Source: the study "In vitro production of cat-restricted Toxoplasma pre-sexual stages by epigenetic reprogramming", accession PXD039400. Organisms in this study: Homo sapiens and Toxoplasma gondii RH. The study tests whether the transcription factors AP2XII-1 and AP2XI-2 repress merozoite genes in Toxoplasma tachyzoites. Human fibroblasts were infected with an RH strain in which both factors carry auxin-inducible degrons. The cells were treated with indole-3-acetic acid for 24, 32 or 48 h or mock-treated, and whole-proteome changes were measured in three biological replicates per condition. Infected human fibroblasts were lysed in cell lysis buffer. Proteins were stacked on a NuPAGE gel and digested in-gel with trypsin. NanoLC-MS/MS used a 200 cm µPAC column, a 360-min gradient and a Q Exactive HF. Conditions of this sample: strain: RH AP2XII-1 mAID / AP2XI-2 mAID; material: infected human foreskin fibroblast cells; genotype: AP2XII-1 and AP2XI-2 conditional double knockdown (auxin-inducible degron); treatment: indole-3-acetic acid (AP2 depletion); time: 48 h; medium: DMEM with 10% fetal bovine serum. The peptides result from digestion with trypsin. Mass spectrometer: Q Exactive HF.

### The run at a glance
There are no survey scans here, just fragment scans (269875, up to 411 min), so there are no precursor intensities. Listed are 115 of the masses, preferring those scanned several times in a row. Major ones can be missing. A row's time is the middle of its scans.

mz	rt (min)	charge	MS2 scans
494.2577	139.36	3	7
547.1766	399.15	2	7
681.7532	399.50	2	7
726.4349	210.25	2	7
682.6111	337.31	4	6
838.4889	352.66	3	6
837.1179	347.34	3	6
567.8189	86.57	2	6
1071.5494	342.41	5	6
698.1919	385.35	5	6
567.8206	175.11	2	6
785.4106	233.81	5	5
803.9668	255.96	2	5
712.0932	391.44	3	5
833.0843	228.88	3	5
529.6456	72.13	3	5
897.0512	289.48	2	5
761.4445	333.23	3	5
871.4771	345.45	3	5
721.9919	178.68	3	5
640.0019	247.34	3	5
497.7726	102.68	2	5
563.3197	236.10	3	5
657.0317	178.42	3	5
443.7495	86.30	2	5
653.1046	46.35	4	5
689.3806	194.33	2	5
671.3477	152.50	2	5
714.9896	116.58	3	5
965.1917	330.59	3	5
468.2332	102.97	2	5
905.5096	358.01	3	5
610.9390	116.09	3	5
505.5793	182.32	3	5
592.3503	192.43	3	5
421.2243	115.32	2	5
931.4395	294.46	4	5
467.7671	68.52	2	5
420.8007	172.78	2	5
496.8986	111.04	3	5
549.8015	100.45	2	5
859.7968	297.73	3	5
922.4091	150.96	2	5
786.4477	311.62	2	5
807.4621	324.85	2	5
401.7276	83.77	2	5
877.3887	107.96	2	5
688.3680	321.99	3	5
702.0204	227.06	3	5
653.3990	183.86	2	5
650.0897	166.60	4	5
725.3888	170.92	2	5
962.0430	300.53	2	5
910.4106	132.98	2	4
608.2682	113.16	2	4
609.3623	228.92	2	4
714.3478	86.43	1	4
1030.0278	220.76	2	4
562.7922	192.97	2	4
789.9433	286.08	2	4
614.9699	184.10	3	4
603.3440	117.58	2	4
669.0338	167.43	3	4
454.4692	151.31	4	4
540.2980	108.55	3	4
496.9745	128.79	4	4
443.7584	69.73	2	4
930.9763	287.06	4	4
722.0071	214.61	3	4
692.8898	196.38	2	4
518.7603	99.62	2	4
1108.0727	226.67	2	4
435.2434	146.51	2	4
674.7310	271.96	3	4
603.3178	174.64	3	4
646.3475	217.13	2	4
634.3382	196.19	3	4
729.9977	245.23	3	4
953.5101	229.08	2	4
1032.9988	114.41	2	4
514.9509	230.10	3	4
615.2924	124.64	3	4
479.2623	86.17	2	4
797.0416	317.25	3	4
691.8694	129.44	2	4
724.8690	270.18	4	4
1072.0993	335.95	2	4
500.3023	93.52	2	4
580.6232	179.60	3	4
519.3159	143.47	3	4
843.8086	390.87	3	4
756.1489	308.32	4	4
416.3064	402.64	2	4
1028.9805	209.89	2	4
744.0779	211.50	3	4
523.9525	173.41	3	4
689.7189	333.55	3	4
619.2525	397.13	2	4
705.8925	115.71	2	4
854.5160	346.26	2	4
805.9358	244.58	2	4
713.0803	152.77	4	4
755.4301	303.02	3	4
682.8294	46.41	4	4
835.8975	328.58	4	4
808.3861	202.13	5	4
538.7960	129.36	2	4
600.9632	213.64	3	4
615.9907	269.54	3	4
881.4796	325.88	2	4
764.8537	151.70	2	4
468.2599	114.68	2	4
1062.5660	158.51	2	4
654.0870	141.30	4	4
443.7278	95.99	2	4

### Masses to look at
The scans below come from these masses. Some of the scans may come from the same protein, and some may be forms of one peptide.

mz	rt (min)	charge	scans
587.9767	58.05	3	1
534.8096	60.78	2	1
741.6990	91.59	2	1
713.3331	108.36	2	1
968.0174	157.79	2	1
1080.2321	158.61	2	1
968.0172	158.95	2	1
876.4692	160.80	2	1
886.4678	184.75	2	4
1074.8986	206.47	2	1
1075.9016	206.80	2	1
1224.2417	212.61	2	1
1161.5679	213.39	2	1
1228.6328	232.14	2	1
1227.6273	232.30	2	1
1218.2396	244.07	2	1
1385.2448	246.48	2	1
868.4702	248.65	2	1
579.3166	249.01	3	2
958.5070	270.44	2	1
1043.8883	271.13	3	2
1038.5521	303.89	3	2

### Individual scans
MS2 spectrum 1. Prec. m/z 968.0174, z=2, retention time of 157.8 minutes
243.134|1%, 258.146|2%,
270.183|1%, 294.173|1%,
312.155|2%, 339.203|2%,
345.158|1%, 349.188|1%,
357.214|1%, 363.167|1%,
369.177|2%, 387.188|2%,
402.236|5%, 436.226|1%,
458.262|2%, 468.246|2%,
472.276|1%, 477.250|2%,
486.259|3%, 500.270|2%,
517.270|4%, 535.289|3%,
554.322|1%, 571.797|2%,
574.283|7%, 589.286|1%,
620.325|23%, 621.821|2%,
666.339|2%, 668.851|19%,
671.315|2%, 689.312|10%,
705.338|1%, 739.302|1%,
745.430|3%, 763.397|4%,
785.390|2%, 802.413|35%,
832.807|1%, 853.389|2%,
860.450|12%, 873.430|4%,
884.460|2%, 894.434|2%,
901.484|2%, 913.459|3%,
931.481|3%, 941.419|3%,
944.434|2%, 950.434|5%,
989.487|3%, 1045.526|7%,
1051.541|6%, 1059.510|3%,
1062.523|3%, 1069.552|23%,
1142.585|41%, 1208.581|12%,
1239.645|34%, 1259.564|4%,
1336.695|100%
Peak annotations: 1336.695 y13, 1142.585 y11, 802.413 y7, 1239.645 y12, 620.325 y12++, 668.851 y13++, 1045.526 y10, 535.289 int PPPGSV, 884.460 y8-NH3, 901.484 y8, 785.390 y7-NH3, 500.270 b5, 477.250 y4, 387.188 int ESLG, 571.797 y11++, 258.146 y2-NH3, 312.155 b3-H2O, 357.214 int SLGV, 349.188 int PPPG, 243.134 b2, 472.276 a5, 270.183 int LGV
Rank 1: IESLGVPPPGSVPLDAMQK
Reliability: good, 95%
Protein: Dihydrolipoamide acetyltransferase component of pyruvate dehydrogenase complex (TGRH88_033400, A0A7J6K582, Toxoplasma gondii)

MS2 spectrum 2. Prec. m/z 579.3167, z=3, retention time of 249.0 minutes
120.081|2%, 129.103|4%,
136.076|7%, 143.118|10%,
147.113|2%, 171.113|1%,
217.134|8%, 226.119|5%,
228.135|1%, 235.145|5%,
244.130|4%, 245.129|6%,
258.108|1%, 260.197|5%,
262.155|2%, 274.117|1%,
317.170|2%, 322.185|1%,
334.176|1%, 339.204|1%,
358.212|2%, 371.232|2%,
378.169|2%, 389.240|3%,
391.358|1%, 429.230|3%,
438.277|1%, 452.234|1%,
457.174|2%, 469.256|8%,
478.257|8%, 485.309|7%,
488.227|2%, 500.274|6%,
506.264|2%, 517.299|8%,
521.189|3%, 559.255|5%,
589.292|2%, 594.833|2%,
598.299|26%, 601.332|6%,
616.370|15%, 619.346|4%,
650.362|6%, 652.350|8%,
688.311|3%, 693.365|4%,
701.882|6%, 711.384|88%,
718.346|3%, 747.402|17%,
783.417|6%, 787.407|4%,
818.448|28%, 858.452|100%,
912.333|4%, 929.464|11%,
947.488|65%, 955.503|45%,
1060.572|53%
Peak annotations: 947.488 y8, 1060.572 y9, 818.448 y7, 747.402 y6, 616.370 y5, 143.118 a2, 517.299 y4, 652.350 y11++, 136.076 immonium Y, 701.882 y12++, 500.274 y4-NH3, 783.417 y13++, 260.197 y2, 244.130 int DK, 129.103 y1-H2O, 693.365 y12-NH3++, 389.240 y3, 594.833 y10++, 378.169 int YVD, 147.113 y1, 371.232 y3-H2O, 506.264 int YVDK, 171.113 b2, 228.135 int VQ, 334.176 b3, 258.108 int QE
Rank 1: GIYVDKLEAMVQELK
Reliability: firm, 99%
Protein: Dihydrolipoamide acetyltransferase component of pyruvate dehydrogenase complex (TGRH88_033400, A0A7J6K582, Toxoplasma gondii)
Probable co-eluting peptide: SDPFLEFFR (2+), giving 322.185 y2, 469.256 y3, 598.299 y4, 711.384 y5, 858.452 y6, 955.503 y7

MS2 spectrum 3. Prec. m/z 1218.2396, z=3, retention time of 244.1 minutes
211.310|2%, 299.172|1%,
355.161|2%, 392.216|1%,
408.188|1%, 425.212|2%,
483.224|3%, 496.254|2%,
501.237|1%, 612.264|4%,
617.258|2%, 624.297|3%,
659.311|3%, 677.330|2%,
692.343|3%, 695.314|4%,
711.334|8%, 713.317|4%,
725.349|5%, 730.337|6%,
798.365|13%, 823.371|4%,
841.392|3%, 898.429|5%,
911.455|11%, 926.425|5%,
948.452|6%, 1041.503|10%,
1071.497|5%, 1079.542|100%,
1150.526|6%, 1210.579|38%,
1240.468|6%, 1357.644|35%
Peak annotations: 1079.542 y11, 1210.579 y12, 1357.644 y13, 798.365 y8, 911.455 y9, 1041.503 y20++, 711.334 y7, 730.337 b8, 898.429 b10, 713.317 b8-NH3, 612.264 int PEGAQE, 659.311 b7, 624.297 y6, 483.224 b5-H2O, 425.212 int PAAAN, 355.161 int PEGA, 501.237 b5, 392.216 y4, 299.172 b3
Rank 1: NALSDSAAPAAANPSTMPEGAQEIFMPALSSTMTSGK isolated at M+1
Reliability: fair, 75%
Other possibilities: NALSDSAAPAAAN[Deamidated]PSTMPEGAQEIFMPALSSTMTSGK [speculative, 15%]
Protein: Dihydrolipoamide acetyltransferase component of pyruvate dehydrogenase complex (TGRH88_033400, A0A7J6K582, Toxoplasma gondii)

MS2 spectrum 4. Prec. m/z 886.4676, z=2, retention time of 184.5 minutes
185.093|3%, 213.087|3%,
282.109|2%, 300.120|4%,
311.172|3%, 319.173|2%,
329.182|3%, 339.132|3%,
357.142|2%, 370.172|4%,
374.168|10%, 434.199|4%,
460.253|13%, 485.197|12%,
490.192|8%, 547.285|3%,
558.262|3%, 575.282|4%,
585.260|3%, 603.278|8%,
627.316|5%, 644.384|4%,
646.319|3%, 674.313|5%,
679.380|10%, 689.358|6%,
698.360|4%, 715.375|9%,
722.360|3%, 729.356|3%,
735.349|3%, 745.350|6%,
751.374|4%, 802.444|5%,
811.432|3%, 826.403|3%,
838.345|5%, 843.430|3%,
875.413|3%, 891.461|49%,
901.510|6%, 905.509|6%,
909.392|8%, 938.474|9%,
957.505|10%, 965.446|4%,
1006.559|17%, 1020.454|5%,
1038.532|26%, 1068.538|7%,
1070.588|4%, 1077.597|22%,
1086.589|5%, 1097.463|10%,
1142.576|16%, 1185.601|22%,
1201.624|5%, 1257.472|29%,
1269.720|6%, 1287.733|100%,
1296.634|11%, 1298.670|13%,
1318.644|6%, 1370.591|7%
Peak annotations: 1287.733 y12, 1077.597 y10, 1006.559 y9, 485.197 b5, 905.509 y8, 1269.720 y12-H2O, 370.172 int PSGQ, 300.120 b3, 213.087 b2, 185.093 a2, 339.132 b4-H2O, 357.142 b4, 282.109 b3-H2O
Rank 1: DPSGQPLATFNAIELAK
Reliability: good, 90%
Protein: Dihydrolipoamide acetyltransferase component of pyruvate dehydrogenase complex (TGRH88_033400, A0A7J6K582, Toxoplasma gondii)

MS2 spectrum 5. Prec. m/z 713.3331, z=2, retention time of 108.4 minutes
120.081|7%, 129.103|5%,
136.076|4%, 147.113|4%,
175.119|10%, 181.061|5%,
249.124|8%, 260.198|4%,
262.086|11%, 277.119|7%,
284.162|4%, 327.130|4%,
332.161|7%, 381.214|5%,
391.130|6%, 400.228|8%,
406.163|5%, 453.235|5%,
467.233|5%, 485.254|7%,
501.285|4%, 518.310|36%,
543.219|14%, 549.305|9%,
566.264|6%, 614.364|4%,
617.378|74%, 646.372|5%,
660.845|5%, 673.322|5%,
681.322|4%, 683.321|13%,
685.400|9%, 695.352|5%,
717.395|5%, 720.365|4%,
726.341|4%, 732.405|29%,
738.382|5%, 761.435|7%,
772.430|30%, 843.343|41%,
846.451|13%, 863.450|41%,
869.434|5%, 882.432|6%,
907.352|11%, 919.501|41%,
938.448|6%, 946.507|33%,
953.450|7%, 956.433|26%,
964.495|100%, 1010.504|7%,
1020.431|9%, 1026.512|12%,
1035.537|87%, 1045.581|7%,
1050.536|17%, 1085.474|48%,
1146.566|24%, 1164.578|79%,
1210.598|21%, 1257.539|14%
Peak annotations: 964.495 y8, 1035.537 y9, 1164.578 y10, 617.378 y5, 863.450 y7, 518.310 y4, 732.405 y6, 1146.566 y10-H2O, 262.086 b2, 175.119 y1, 120.081 immonium F, 391.130 b3, 501.285 y4-NH3, 327.130 b3-CH4SO
Rank 1: NM[Oxidation]EATMDVPVFR
Reliability: firm, 99%
Protein: Dihydrolipoamide acetyltransferase component of pyruvate dehydrogenase complex (TGRH88_033400, A0A7J6K582, Toxoplasma gondii)
Probable co-eluting peptide: FEELC[Carbamidomethyl]M[Oxidation]DYFR (2+), giving 277.119 b2, 406.163 b3, 485.254 y3, 907.352 y6, 1020.431 y7

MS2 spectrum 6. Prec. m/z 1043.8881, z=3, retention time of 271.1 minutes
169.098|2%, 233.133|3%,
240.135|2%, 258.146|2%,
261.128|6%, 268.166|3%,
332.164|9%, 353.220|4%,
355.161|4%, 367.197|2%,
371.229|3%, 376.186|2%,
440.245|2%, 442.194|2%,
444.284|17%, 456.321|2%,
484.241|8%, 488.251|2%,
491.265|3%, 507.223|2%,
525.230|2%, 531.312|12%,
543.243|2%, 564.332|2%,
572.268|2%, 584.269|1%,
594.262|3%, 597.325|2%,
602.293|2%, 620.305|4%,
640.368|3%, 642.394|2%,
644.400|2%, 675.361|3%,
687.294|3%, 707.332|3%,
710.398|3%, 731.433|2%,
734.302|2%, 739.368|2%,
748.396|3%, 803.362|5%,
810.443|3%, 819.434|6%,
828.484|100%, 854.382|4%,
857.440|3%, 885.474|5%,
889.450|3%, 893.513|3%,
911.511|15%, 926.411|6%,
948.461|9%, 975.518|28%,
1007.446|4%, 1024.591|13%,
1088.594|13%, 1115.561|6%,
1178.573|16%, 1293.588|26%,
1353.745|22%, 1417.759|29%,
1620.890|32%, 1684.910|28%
Peak annotations: 828.484 y8, 1417.759 y13, 1684.910 y16, 975.518 y9, 444.284 y4, 1088.594 y10, 531.312 y5, 484.241 int PAVTD, 885.474 b10-H2O, 353.220 b4-H2O, 355.161 int PAAD, 371.229 b4, 268.166 int PAV, 731.433 y7, 543.243 int PAADST, 644.400 y6, 597.325 int PAVTDL, 240.135 b3-H2O, 642.394 b7, 258.146 b3, 442.194 int PAADS, 169.098 int PA
Rank 1: GLSLISASSSPAADSTPAVTDLLM[Oxidation]PSLSPSLK
Reliability: good, 90%
Protein: Dihydrolipoamide acetyltransferase component of pyruvate dehydrogenase complex (TGRH88_033400, A0A7J6K582, Toxoplasma gondii)
Probable co-eluting peptide: M[Oxidation]LALFDLIDTNQDNTIDTEEAKEWSAK (3+), giving 261.128 b2, 332.164 b3, 491.265 y4, 620.305 y5, 748.396 y6, 819.434 y7, 1178.573 y10

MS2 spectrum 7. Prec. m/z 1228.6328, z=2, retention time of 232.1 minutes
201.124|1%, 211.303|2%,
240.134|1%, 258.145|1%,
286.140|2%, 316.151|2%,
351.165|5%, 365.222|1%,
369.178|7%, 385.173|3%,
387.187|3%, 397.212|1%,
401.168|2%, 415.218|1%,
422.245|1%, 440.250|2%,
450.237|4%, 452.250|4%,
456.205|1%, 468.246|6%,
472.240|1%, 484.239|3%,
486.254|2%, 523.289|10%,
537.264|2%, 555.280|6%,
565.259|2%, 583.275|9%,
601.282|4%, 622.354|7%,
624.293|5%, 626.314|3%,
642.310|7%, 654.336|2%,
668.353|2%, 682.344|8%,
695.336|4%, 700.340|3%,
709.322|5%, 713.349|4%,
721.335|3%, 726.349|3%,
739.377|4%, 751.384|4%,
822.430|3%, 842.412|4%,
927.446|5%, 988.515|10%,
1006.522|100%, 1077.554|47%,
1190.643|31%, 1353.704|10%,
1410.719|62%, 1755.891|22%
Peak annotations: 1006.522 y10, 1410.719 y14, 1077.554 y11, 1190.643 y12, 523.289 y5, 988.515 y10-H2O, 1353.704 y13, 583.275 b6-H2O, 682.344 b7-H2O, 622.354 y6, 369.178 b4-H2O, 468.246 b5-H2O, 555.280 int PSAEVA, 927.446 b10-H2O, 452.250 y4, 601.282 b6, 700.340 b7, 484.239 int PSAEV, 385.173 int PSAE, 822.430 y8, 387.187 b4, 668.353 y13-H2O++, 316.151 int TVD, 286.140 b3, 486.254 b5, 365.222 y3, 201.124 int VT, 258.145 a3, 415.218 int VTVD
Rank 1: EGVTVDVGSTVGYLAPSAEVASAFK isolated at M+2
Reliability: firm, 99%
Protein: Dihydrolipoamide acetyltransferase component of pyruvate dehydrogenase complex (TGRH88_033400, A0A7J6K582, Toxoplasma gondii)

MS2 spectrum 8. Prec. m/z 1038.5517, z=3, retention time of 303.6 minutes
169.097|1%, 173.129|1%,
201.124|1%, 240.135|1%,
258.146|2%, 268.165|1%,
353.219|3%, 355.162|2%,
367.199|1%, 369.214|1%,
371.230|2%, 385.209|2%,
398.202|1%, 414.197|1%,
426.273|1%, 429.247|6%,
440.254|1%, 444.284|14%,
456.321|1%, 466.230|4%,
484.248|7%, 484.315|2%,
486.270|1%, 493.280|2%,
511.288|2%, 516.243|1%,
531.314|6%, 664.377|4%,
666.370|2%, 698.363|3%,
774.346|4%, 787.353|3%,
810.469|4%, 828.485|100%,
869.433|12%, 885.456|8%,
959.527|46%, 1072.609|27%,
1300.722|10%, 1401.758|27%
Against scan 6, the neutral mass is about 16.01 Da lighter. Shared peaks include scan 6's b3, b4, y4, y5 and y8. Moved by the same mass: that scan's y9 to 959.527, y10 to 1072.609, y13 to 1401.758.
Peak annotations: 828.485 y8, 959.527 y9, 1072.609 y10, 1401.758 y13, 444.284 y4, 1300.722 y12, 531.314 y5, 810.469 y8-H2O, 353.219 b4-H2O, 371.230 b4, 484.315 b5, 355.162 int PAAD, 385.209 int PSLS, 258.146 b3, 369.214 int TPAV, 268.165 int PAV, 169.097 int PA, 201.124 int LS, 426.273 y4-H2O, 173.129 int LS-CO, 456.321 a5, 240.135 b3-H2O
Rank 1: GLSLISASSSPAADSTPAVTDLLMPSLSPSLK
Reliability: good, 90%
Protein: Dihydrolipoamide acetyltransferase component of pyruvate dehydrogenase complex (TGRH88_033400, A0A7J6K582, Toxoplasma gondii)

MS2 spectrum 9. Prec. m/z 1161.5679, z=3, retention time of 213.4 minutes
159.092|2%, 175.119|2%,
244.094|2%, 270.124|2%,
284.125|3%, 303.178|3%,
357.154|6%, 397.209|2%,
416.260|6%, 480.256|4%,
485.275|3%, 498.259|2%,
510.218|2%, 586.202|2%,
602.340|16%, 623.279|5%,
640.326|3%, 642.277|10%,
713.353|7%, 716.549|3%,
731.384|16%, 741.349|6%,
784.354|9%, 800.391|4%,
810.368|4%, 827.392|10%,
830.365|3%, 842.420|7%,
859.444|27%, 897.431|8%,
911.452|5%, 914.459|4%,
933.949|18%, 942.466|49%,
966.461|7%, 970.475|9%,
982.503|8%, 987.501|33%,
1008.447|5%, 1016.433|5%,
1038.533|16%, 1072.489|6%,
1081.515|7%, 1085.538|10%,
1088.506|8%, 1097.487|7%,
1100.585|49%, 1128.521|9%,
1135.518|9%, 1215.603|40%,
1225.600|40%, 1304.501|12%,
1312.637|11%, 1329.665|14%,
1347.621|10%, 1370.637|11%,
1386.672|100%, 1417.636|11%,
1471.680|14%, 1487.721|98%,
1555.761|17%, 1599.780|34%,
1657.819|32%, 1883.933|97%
Peak annotations: 1386.672 y11, 1487.721 y12, 1883.933 y16, 942.466 y16++, 1100.585 y8, 1225.600 b11-H2O, 1215.603 y9, 1599.780 b14, 987.501 y7, 1657.819 y14, 859.444 y6, 933.949 y16-NH3++, 602.340 y4, 731.384 y5, 1329.665 y10, 1312.637 b24++, 642.277 int PSVDQD, 970.475 y7-NH3, 1097.487 b10-H2O, 842.420 y6-NH3, 357.154 b3-H2O, 416.260 y3, 1016.433 b9, 800.391 b14++, 284.125 int PEG, 485.275 int KDQL, 303.178 y2, 270.124 b2-H2O, 397.209 int LPEG, 175.119 y1, 159.092 immonium W, 498.259 int PEGLT, 244.094 int DQ
Rank 1: WTSPSVDQDVKDQLPEGLTGNDLQQEWLQR
Reliability: firm, 99%
Protein: Dihydrolipoamide acetyltransferase component of pyruvate dehydrogenase complex (TGRH88_033400, A0A7J6K582, Toxoplasma gondii)

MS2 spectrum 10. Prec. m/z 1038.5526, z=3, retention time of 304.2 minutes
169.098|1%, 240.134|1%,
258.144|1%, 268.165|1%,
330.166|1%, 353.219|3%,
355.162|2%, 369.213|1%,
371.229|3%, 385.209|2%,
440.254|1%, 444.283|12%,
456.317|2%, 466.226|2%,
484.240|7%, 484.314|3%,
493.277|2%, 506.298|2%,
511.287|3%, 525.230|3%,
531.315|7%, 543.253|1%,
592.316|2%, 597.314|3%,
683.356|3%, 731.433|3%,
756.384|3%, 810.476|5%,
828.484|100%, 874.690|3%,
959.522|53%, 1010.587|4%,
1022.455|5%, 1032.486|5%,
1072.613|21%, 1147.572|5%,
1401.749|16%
The same precursor as scan 8. Shared peaks include that scan's b3, b4, b5, y4, y5, y8, y9 and y10.
Peak annotations: 828.484 y8, 959.522 y9, 1072.613 y10, 444.283 y4, 484.240 int PAVTD, 531.315 y5, 810.476 y8-H2O, 731.433 y7, 353.219 b4-H2O, 484.314 b5, 371.229 b4, 355.162 int PAAD, 456.317 a5, 385.209 int PSLS, 240.134 b3-H2O, 369.213 int TPAV, 268.165 int PAV, 169.098 int PA, 330.166 int TDL, 258.144 b3
Rank 1: GLSLISASSSPAADSTPAVTDLLMPSLSPSLK
Reliability: good, 90%
Protein: Dihydrolipoamide acetyltransferase component of pyruvate dehydrogenase complex (TGRH88_033400, A0A7J6K582, Toxoplasma gondii)

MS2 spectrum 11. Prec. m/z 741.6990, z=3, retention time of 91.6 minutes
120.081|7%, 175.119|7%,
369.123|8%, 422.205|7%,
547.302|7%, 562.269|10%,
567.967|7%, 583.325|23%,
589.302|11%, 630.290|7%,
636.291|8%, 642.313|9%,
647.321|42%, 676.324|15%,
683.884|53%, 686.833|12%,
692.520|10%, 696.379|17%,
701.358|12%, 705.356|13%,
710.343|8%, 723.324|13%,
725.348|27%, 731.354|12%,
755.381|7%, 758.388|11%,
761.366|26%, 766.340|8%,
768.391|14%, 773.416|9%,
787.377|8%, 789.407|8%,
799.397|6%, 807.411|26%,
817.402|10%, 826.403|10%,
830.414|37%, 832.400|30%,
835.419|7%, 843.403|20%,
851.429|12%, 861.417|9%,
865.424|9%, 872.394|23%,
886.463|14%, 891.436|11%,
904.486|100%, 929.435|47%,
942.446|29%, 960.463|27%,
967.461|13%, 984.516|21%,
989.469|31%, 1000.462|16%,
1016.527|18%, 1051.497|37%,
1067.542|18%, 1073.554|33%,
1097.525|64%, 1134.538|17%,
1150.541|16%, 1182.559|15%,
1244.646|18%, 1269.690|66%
Peak annotations: 647.321 y5, 1073.554 y9, 832.400 y7, 960.463 y8, 761.366 y6, 583.325 y5-CH4SO, 843.403 b8-H2O, 1150.541 b11, 861.417 b8, 630.290 y5-NH3, 120.081 immonium F, 422.205 y3
Rank 1: IEATM[Oxidation]PTTFAALQANPQM[Oxidation]QK
Reliability: good, 90%
Protein: Dihydrolipoamide acetyltransferase component of pyruvate dehydrogenase complex (TGRH88_033400, A0A7J6K582, Toxoplasma gondii)

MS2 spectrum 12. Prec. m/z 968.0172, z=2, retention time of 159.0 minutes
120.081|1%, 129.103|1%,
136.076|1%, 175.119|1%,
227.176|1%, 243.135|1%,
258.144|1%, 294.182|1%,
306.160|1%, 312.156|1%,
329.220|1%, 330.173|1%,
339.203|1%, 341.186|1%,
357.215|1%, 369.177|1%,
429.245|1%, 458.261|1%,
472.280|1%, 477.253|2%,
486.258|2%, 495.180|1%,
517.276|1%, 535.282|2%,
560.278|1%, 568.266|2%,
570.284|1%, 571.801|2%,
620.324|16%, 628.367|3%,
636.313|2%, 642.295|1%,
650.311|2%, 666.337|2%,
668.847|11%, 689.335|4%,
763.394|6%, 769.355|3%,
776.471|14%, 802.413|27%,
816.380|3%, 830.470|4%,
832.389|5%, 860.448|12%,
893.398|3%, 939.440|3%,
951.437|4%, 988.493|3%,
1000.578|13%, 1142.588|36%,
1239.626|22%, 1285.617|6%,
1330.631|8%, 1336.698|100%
Same precursor as scan 1. The peaks in common include that scan's y4, y7, y11, y11++, y12, y12++, y13 and y13++.
Peak annotations: 1336.698 y13, 1142.588 y11, 802.413 y7, 1239.626 y12, 620.324 y12++, 668.847 y13++, 571.801 y11++, 477.253 y4, 258.144 y2-NH3, 243.135 b2, 312.156 b3-H2O, 357.215 int SLGV, 294.182 int VPP, 129.103 y1-H2O
Rank 1: IESLGVPPPGSVPLDAMQK
Reliability: good, 90%
Protein: Dihydrolipoamide acetyltransferase component of pyruvate dehydrogenase complex (TGRH88_033400, A0A7J6K582, Toxoplasma gondii)

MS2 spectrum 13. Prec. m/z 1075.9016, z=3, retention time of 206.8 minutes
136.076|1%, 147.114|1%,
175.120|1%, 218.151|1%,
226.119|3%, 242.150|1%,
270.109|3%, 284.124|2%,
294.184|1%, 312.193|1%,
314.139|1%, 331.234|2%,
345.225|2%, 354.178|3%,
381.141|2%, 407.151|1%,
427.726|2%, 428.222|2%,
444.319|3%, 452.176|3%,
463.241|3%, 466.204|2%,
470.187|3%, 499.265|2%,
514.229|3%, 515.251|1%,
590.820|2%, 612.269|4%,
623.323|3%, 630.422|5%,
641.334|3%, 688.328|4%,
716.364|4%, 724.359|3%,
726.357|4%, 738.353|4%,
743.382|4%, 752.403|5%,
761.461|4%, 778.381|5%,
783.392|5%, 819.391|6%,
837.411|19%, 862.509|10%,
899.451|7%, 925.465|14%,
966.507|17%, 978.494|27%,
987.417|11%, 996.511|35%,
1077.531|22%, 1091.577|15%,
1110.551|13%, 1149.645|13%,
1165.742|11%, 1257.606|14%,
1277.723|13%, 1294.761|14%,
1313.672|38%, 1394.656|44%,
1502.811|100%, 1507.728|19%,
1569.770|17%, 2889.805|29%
Peak annotations: 1502.811 y14, 996.511 b10, 978.494 b10-H2O, 837.411 b8-NH3, 1091.577 b11-H2O, 925.465 b9, 1149.645 y11, 1277.723 y12, 862.509 y8, 783.392 b7, 630.422 y6, 761.461 y7, 444.319 y4, 226.119 int PQ, 270.109 int GPD, 354.178 int PQQ, 331.234 y3, 284.124 int EGP, 218.151 y2, 242.150 b2, 147.114 y1
Rank 1: QIVAEQNAAAIAAEGPDAPQQSTVTMSVLLAK isolated at M+3
Reliability: good, 90%
Protein: Dihydrolipoamide acetyltransferase component of pyruvate dehydrogenase complex (TGRH88_033400, A0A7J6K582, Toxoplasma gondii)

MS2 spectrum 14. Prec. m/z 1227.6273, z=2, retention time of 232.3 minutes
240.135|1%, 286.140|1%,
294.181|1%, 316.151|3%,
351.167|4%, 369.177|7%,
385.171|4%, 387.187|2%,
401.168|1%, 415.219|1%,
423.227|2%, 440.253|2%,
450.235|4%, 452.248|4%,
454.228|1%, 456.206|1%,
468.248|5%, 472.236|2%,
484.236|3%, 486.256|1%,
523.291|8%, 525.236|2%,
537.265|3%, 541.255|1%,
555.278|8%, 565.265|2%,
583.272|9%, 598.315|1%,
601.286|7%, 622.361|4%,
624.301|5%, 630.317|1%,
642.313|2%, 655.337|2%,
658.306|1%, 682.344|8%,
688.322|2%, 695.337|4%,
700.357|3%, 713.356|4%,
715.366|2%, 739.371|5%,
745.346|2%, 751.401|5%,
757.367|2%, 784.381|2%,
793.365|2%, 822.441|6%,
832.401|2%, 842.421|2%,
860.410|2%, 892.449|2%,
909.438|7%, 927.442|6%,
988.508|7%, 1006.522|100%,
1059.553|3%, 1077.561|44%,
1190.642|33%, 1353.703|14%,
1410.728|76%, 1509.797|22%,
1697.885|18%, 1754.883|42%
Peak annotations: 1006.522 y10, 1410.728 y14, 1077.561 y11, 1754.883 y18, 1190.642 y12, 1509.797 y15, 1697.885 y17, 1353.703 y13, 583.272 b6-H2O, 555.278 int PSAEVA, 523.291 y5, 682.344 b7-H2O, 369.177 b4-H2O, 988.508 y10-H2O, 601.286 b6, 822.441 y8, 927.442 b10-H2O, 739.371 b8-H2O, 751.401 y7, 468.248 b5-H2O, 452.248 y4, 622.361 y6, 385.171 int PSAE, 1059.553 y11-H2O, 316.151 int TVD, 700.357 b7, 387.187 b4, 892.449 y9-NH3, 757.367 b8, 415.219 int VTVD, 286.140 b3, 486.256 b5, 294.181 y2
Rank 1: EGVTVDVGSTVGYLAPSAEVASAFK
Reliability: firm, 99%
Protein: Dihydrolipoamide acetyltransferase component of pyruvate dehydrogenase complex (TGRH88_033400, A0A7J6K582, Toxoplasma gondii)

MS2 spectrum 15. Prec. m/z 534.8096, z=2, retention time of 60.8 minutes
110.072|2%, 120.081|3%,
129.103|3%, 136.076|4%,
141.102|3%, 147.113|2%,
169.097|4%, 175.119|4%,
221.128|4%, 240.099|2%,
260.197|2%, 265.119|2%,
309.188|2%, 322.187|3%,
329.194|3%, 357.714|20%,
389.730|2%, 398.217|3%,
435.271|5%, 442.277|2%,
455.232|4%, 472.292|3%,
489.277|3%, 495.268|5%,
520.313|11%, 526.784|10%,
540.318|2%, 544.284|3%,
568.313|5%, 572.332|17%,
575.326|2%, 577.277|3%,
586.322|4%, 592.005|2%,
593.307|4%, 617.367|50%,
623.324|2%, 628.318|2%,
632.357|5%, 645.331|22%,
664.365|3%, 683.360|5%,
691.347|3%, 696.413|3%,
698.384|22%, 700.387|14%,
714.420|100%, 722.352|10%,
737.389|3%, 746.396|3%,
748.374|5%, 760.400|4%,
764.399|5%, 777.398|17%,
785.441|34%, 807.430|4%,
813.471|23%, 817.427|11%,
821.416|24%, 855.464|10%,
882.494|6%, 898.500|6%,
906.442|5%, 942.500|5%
Peak annotations: 714.420 y6, 617.367 y5, 357.714 y6++, 520.313 y4, 568.313 int PPPYL, 455.232 int PPPY, 136.076 immonium Y, 169.097 b2-H2O, 129.103 y1-H2O, 623.324 int PAPPPY, 147.113 y1, 309.188 y5++, 260.197 y2
Rank 1: VSPAPPPYLK
Reliability: firm, 99%
Protein: Dihydrolipoamide acetyltransferase component of pyruvate dehydrogenase complex (TGRH88_033400, A0A7J6K582, Toxoplasma gondii)
Probable co-eluting peptide: QEIQHLFR (2+), giving 175.119 y1, 322.187 y2, 435.271 y3, 572.332 y4, 700.387 y5, 813.471 y6

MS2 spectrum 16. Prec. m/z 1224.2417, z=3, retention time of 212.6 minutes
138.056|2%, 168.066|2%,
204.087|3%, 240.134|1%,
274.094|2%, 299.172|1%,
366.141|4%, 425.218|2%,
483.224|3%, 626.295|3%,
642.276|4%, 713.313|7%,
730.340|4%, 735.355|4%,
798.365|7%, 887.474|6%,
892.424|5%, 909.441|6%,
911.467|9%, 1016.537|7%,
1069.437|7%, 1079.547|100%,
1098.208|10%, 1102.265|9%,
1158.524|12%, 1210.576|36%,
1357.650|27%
Peak annotations: 1079.547 y11, 1210.576 y12, 1357.650 y13, 911.467 y9, 713.313 b8-NH3, 798.365 y8, 642.276 b7-NH3, 730.340 b8, 483.224 b5-H2O, 240.134 int AAP, 299.172 b3
Rank 1: NALSDSAAPAAANPSTM[Oxidation]PEGAQEIFMPALSSTMTSGK isolated at M+3
Reliability: tentative, 55%
Protein: Dihydrolipoamide acetyltransferase component of pyruvate dehydrogenase complex (TGRH88_033400, A0A7J6K582, Toxoplasma gondii), if the peptide is right

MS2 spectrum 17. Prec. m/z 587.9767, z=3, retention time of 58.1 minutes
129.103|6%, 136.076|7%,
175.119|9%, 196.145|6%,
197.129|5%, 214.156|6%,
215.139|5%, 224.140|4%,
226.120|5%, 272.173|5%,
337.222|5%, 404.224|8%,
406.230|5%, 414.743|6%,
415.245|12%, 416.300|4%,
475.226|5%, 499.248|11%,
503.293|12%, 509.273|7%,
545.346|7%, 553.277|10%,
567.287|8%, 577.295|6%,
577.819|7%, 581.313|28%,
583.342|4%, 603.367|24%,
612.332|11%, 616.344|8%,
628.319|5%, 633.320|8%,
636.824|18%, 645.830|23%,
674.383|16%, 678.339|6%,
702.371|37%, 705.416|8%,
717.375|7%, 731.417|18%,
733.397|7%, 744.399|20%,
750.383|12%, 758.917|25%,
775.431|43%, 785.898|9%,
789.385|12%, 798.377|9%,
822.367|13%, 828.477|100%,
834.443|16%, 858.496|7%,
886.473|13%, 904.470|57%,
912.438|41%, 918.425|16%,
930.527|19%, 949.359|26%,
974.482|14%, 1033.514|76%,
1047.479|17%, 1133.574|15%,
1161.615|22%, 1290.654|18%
Peak annotations: 834.443 y8, 1133.574 y11, 499.248 b4-NH3, 612.332 b5-NH3, 705.416 y7, 567.287 y11++, 129.103 y1-H2O
Rank 1: QHLHLPSDEATVVTSK
Reliability: tentative, 45%
Protein: Dihydrolipoamide acetyltransferase component of pyruvate dehydrogenase complex (TGRH88_033400, A0A7J6K582, Toxoplasma gondii), if the peptide is right

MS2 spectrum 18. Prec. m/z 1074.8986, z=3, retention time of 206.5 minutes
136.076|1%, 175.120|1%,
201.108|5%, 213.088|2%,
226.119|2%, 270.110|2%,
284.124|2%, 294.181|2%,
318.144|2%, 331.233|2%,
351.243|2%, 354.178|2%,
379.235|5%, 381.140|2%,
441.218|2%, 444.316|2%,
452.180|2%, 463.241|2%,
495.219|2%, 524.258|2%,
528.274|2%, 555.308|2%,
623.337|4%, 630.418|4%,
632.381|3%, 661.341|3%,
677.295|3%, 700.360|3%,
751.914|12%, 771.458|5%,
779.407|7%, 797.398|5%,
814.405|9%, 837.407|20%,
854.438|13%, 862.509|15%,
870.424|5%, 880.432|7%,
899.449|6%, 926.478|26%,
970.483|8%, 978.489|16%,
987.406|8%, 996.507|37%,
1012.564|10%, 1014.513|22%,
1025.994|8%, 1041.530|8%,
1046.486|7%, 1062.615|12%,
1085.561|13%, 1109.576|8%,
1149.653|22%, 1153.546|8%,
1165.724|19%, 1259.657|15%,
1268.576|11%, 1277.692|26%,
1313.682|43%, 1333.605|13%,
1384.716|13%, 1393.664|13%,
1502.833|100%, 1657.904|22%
Peak annotations: 1502.833 y14, 996.507 b10, 1277.692 y12, 1149.653 y11, 837.407 b8-NH3, 978.489 b10-H2O, 862.509 y8, 854.438 b8, 751.914 y14++, 1062.615 y10, 1109.576 b11, 630.418 y6, 226.119 int PQ, 331.233 y3, 354.178 int PQQ, 444.316 y4, 270.110 int GPD, 213.088 int PD, 284.124 int EGP
Rank 1: QIVAEQNAAAIAAEGPDAPQQSTVTMSVLLAK
Reliability: good, 90%
Protein: Dihydrolipoamide acetyltransferase component of pyruvate dehydrogenase complex (TGRH88_033400, A0A7J6K582, Toxoplasma gondii)

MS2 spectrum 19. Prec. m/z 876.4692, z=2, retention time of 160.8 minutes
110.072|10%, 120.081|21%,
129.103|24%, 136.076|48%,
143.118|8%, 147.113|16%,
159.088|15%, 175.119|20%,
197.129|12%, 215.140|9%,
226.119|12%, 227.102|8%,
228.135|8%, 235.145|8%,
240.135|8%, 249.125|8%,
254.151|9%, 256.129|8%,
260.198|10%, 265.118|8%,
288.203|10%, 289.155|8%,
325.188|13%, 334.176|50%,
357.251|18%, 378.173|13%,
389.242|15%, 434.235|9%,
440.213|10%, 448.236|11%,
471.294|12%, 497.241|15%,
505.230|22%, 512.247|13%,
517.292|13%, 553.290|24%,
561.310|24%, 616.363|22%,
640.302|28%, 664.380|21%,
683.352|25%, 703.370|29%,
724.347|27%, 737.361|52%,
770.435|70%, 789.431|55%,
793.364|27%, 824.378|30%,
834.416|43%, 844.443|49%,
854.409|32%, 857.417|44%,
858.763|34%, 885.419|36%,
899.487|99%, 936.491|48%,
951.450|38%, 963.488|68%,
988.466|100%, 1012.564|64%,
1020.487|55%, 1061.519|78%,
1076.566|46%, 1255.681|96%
Compared with scan 2, the neutral mass is about 16.00 Da heavier. Recurring here: scan 2's b3, y1, y2, y3, y4 and y5. Moved by the same mass: scan 2's y8 to 963.488, y9 to 1076.566.
Peak annotations: 899.487 y8-CH4SO, 963.488 y8, 1012.564 y9-CH4SO, 334.176 b3, 136.076 immonium Y, 1076.566 y9, 129.103 y1-H2O, 616.363 y5, 147.113 y1, 389.242 y3, 517.292 y4, 260.198 y2, 143.118 a2
Rank 1: GIYVDKLEAM[Oxidation]VQELK
Reliability: firm, 99%
Protein: Dihydrolipoamide acetyltransferase component of pyruvate dehydrogenase complex (TGRH88_033400, A0A7J6K582, Toxoplasma gondii)

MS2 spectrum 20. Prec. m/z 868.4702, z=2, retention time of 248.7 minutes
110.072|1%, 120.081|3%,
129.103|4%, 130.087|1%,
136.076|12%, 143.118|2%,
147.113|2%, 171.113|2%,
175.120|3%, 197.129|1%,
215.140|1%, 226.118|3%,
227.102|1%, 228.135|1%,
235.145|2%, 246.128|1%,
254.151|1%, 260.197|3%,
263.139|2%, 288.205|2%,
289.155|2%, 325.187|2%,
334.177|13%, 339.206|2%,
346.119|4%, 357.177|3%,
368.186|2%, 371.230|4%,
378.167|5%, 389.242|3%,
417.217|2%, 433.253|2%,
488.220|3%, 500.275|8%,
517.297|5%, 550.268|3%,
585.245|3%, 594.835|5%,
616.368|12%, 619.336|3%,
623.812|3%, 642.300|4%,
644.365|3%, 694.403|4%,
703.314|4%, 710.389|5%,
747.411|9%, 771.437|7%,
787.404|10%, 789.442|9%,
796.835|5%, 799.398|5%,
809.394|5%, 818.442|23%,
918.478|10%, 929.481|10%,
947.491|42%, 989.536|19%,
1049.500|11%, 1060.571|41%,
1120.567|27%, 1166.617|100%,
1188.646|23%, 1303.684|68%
The same neutral mass as scan 2, at another charge and at about the same time. The peaks in common include scan 2's y3, y4, y5, y6, y7, y8, y9 and y10++.
Peak annotations: 1303.684 y11, 947.491 y8, 1060.571 y9, 1120.567 b10, 1188.646 y10, 818.442 y7, 989.536 b9, 334.177 b3, 616.368 y5, 136.076 immonium Y, 918.478 b8, 929.481 y8-H2O, 747.411 y6, 789.442 b7, 500.275 y4-NH3, 771.437 b7-H2O, 517.297 y4, 594.835 y10++, 378.167 int YVD, 129.103 y1-H2O, 371.230 y3-H2O, 488.220 int MVQE, 389.242 y3, 357.177 int VQE, 260.197 y2, 143.118 a2, 147.113 y1, 235.145 int YV-CO, 433.253 b4, 171.113 b2, 263.139 int YV, 130.087 y1-NH3, 228.135 int VQ
Rank 1: GIYVDKLEAMVQELK
Reliability: firm, 99%
Protein: Dihydrolipoamide acetyltransferase component of pyruvate dehydrogenase complex (TGRH88_033400, A0A7J6K582, Toxoplasma gondii)

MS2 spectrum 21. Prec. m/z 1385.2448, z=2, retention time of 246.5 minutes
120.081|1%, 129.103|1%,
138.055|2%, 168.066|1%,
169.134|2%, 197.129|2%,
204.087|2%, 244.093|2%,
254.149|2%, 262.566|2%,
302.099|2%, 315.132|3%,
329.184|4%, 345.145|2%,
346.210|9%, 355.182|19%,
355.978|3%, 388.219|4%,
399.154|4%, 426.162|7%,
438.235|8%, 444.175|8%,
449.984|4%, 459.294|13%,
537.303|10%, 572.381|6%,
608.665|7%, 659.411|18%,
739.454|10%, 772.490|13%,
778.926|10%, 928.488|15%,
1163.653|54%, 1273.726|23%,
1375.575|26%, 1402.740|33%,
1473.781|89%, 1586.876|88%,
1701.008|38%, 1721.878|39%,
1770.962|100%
Peak annotations: 1770.962 y16, 1473.781 y13, 1586.876 y14, 1402.740 y12, 659.411 y6, 772.490 y7, 459.294 y4, 346.210 y3, 444.175 b5, 426.162 b5-H2O, 572.381 y5, 329.184 y3-NH3, 315.132 int GDAA, 197.129 int PV, 254.149 int PVG, 169.134 int PV-CO, 302.099 b3, 244.093 int GDA, 129.103 y1-H2O
Rank 1: EGDAAPVGTTVALLAEKEEDISLIQAK isolated at M+1
Reliability: good, 90%
Protein: Dihydrolipoamide acetyltransferase component of pyruvate dehydrogenase complex (TGRH88_033400, A0A7J6K582, Toxoplasma gondii)

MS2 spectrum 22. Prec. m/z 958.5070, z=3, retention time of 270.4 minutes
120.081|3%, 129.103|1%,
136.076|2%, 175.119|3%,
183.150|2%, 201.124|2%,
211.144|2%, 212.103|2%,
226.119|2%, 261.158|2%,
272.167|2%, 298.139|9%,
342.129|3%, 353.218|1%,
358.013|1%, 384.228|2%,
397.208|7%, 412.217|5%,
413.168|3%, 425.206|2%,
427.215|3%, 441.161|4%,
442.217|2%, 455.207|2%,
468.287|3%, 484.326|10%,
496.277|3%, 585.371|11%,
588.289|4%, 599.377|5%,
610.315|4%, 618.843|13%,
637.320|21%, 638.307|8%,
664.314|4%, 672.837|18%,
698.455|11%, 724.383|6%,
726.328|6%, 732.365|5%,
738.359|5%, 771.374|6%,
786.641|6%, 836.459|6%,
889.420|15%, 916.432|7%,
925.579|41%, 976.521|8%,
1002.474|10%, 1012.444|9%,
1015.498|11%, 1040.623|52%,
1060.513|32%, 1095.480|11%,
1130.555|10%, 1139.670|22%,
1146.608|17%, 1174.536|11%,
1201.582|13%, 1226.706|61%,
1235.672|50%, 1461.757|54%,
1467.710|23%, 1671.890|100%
Peak annotations: 1226.706 y12, 1040.623 y10, 925.579 y9, 1060.513 b11, 1139.670 y11, 637.320 b13++, 672.837 b14++, 1174.536 b12, 698.455 y6, 585.371 y5, 484.326 y4, 1002.474 b21++, 738.359 b15++, 664.314 b14-NH3++, 175.119 y1, 226.119 int PGA
Rank 1: DGGQIQHPGAVNVAMAVSVDGGLLTPVLR isolated at M+2
Reliability: good, 90%
Protein: Dihydrolipoamide acetyltransferase component of pyruvate dehydrogenase complex (TGRH88_033400, A0A7J6K582, Toxoplasma gondii)

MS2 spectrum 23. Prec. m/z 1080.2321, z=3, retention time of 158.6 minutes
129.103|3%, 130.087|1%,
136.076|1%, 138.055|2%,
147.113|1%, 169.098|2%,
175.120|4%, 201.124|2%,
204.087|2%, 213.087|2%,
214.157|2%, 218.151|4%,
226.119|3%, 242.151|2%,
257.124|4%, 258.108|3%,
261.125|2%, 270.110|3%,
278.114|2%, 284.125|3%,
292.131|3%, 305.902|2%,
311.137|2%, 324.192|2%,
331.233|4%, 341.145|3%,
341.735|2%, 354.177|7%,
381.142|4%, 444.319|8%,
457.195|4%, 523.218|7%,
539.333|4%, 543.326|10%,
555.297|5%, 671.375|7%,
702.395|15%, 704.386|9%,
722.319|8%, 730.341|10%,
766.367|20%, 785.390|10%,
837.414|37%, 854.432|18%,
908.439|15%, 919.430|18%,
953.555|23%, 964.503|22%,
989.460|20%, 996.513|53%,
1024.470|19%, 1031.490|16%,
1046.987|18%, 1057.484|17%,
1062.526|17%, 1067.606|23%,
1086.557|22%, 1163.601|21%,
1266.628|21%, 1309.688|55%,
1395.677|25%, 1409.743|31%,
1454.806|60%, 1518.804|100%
Relative to scan 18, this peptide measures about 16.00 Da heavier. The peaks in common include scan 18's b8, b10, y3 and y4. Shifted by that mass: that scan's y14 to 1518.804.
Peak annotations: 1518.804 y14, 996.513 b10, 837.414 b8-NH3, 1163.601 b12-NH3, 766.367 b7-NH3, 854.432 b8, 702.395 y13-H2O++, 908.439 b9-NH3, 444.319 y4, 354.177 int PQQ, 257.124 int NAA, 331.233 y3, 218.151 y2, 284.125 int EGP, 129.103 y1-H2O, 258.108 int AEG, 270.110 int GPD, 341.145 int GPDA, 324.192 b3-NH3, 201.124 y2-NH3, 242.151 b2, 214.157 a2, 130.087 y1-NH3, 147.113 y1
Rank 1: QIVAEQNAAAIAAEGPDAPQQSTVTM[Oxidation]SVLLAK
Reliability: good, 90%
Protein: Dihydrolipoamide acetyltransferase component of pyruvate dehydrogenase complex (TGRH88_033400, A0A7J6K582, Toxoplasma gondii)

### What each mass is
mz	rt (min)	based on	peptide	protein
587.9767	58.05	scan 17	QHLHLPSDEATVVTSK (only a guess)	Dihydrolipoamide acetyltransferase component of pyruvate dehydrogenase complex (A0A7J6K582), if the peptide is right
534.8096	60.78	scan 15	VSPAPPPYLK	Dihydrolipoamide acetyltransferase component of pyruvate dehydrogenase complex (A0A7J6K582)
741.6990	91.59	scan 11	IEATM[Oxidation]PTTFAALQANPQM[Oxidation]QK	Dihydrolipoamide acetyltransferase component of pyruvate dehydrogenase complex (A0A7J6K582)
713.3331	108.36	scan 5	NM[Oxidation]EATMDVPVFR	Dihydrolipoamide acetyltransferase component of pyruvate dehydrogenase complex (A0A7J6K582)
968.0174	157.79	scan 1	IESLGVPPPGSVPLDAMQK	Dihydrolipoamide acetyltransferase component of pyruvate dehydrogenase complex (A0A7J6K582)
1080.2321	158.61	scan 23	QIVAEQNAAAIAAEGPDAPQQSTVTM[Oxidation]SVLLAK	Dihydrolipoamide acetyltransferase component of pyruvate dehydrogenase complex (A0A7J6K582)
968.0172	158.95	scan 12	IESLGVPPPGSVPLDAMQK	Dihydrolipoamide acetyltransferase component of pyruvate dehydrogenase complex (A0A7J6K582)
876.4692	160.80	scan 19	GIYVDKLEAM[Oxidation]VQELK	Dihydrolipoamide acetyltransferase component of pyruvate dehydrogenase complex (A0A7J6K582)
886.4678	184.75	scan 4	DPSGQPLATFNAIELAK	Dihydrolipoamide acetyltransferase component of pyruvate dehydrogenase complex (A0A7J6K582)
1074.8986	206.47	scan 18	QIVAEQNAAAIAAEGPDAPQQSTVTMSVLLAK	Dihydrolipoamide acetyltransferase component of pyruvate dehydrogenase complex (A0A7J6K582)
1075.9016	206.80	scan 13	QIVAEQNAAAIAAEGPDAPQQSTVTMSVLLAK isolated at M+3	Dihydrolipoamide acetyltransferase component of pyruvate dehydrogenase complex (A0A7J6K582)
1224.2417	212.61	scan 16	NALSDSAAPAAANPSTM[Oxidation]PEGAQEIFMPALSSTMTSGK isolated at M+3 (uncertain)	Dihydrolipoamide acetyltransferase component of pyruvate dehydrogenase complex (A0A7J6K582), if the peptide is right
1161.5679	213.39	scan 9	WTSPSVDQDVKDQLPEGLTGNDLQQEWLQR	Dihydrolipoamide acetyltransferase component of pyruvate dehydrogenase complex (A0A7J6K582)
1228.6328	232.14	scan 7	EGVTVDVGSTVGYLAPSAEVASAFK isolated at M+2	Dihydrolipoamide acetyltransferase component of pyruvate dehydrogenase complex (A0A7J6K582)
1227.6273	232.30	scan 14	EGVTVDVGSTVGYLAPSAEVASAFK	Dihydrolipoamide acetyltransferase component of pyruvate dehydrogenase complex (A0A7J6K582)
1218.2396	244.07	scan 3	NALSDSAAPAAANPSTMPEGAQEIFMPALSSTMTSGK isolated at M+1 (uncertain)	Dihydrolipoamide acetyltransferase component of pyruvate dehydrogenase complex (A0A7J6K582)
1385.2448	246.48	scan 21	EGDAAPVGTTVALLAEKEEDISLIQAK isolated at M+1	Dihydrolipoamide acetyltransferase component of pyruvate dehydrogenase complex (A0A7J6K582)
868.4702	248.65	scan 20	GIYVDKLEAMVQELK	Dihydrolipoamide acetyltransferase component of pyruvate dehydrogenase complex (A0A7J6K582)
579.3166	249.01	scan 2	GIYVDKLEAMVQELK	Dihydrolipoamide acetyltransferase component of pyruvate dehydrogenase complex (A0A7J6K582)
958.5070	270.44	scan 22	DGGQIQHPGAVNVAMAVSVDGGLLTPVLR isolated at M+2	Dihydrolipoamide acetyltransferase component of pyruvate dehydrogenase complex (A0A7J6K582)
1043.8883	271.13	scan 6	GLSLISASSSPAADSTPAVTDLLM[Oxidation]PSLSPSLK	Dihydrolipoamide acetyltransferase component of pyruvate dehydrogenase complex (A0A7J6K582)
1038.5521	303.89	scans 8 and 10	GLSLISASSSPAADSTPAVTDLLMPSLSPSLK	Dihydrolipoamide acetyltransferase component of pyruvate dehydrogenase complex (A0A7J6K582)

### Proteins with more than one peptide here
- Scans 1, 2, 3, 4, 5, 6, 7, 8, 9, 10, 11, 12, 13, 14, 15, 18, 19, 20, 21, 22 and 23: 13 peptides of Dihydrolipoamide acetyltransferase component of pyruvate dehydrogenase complex (TGRH88_033400, A0A7J6K582, Toxoplasma gondii). These scans cover residues 195-253, 301-362, 500-549, 567-576, 607-623, 670-688, 693-704, 708-754 and 774-802 of its 929 residues. Scans 16 and 17 may belong here too.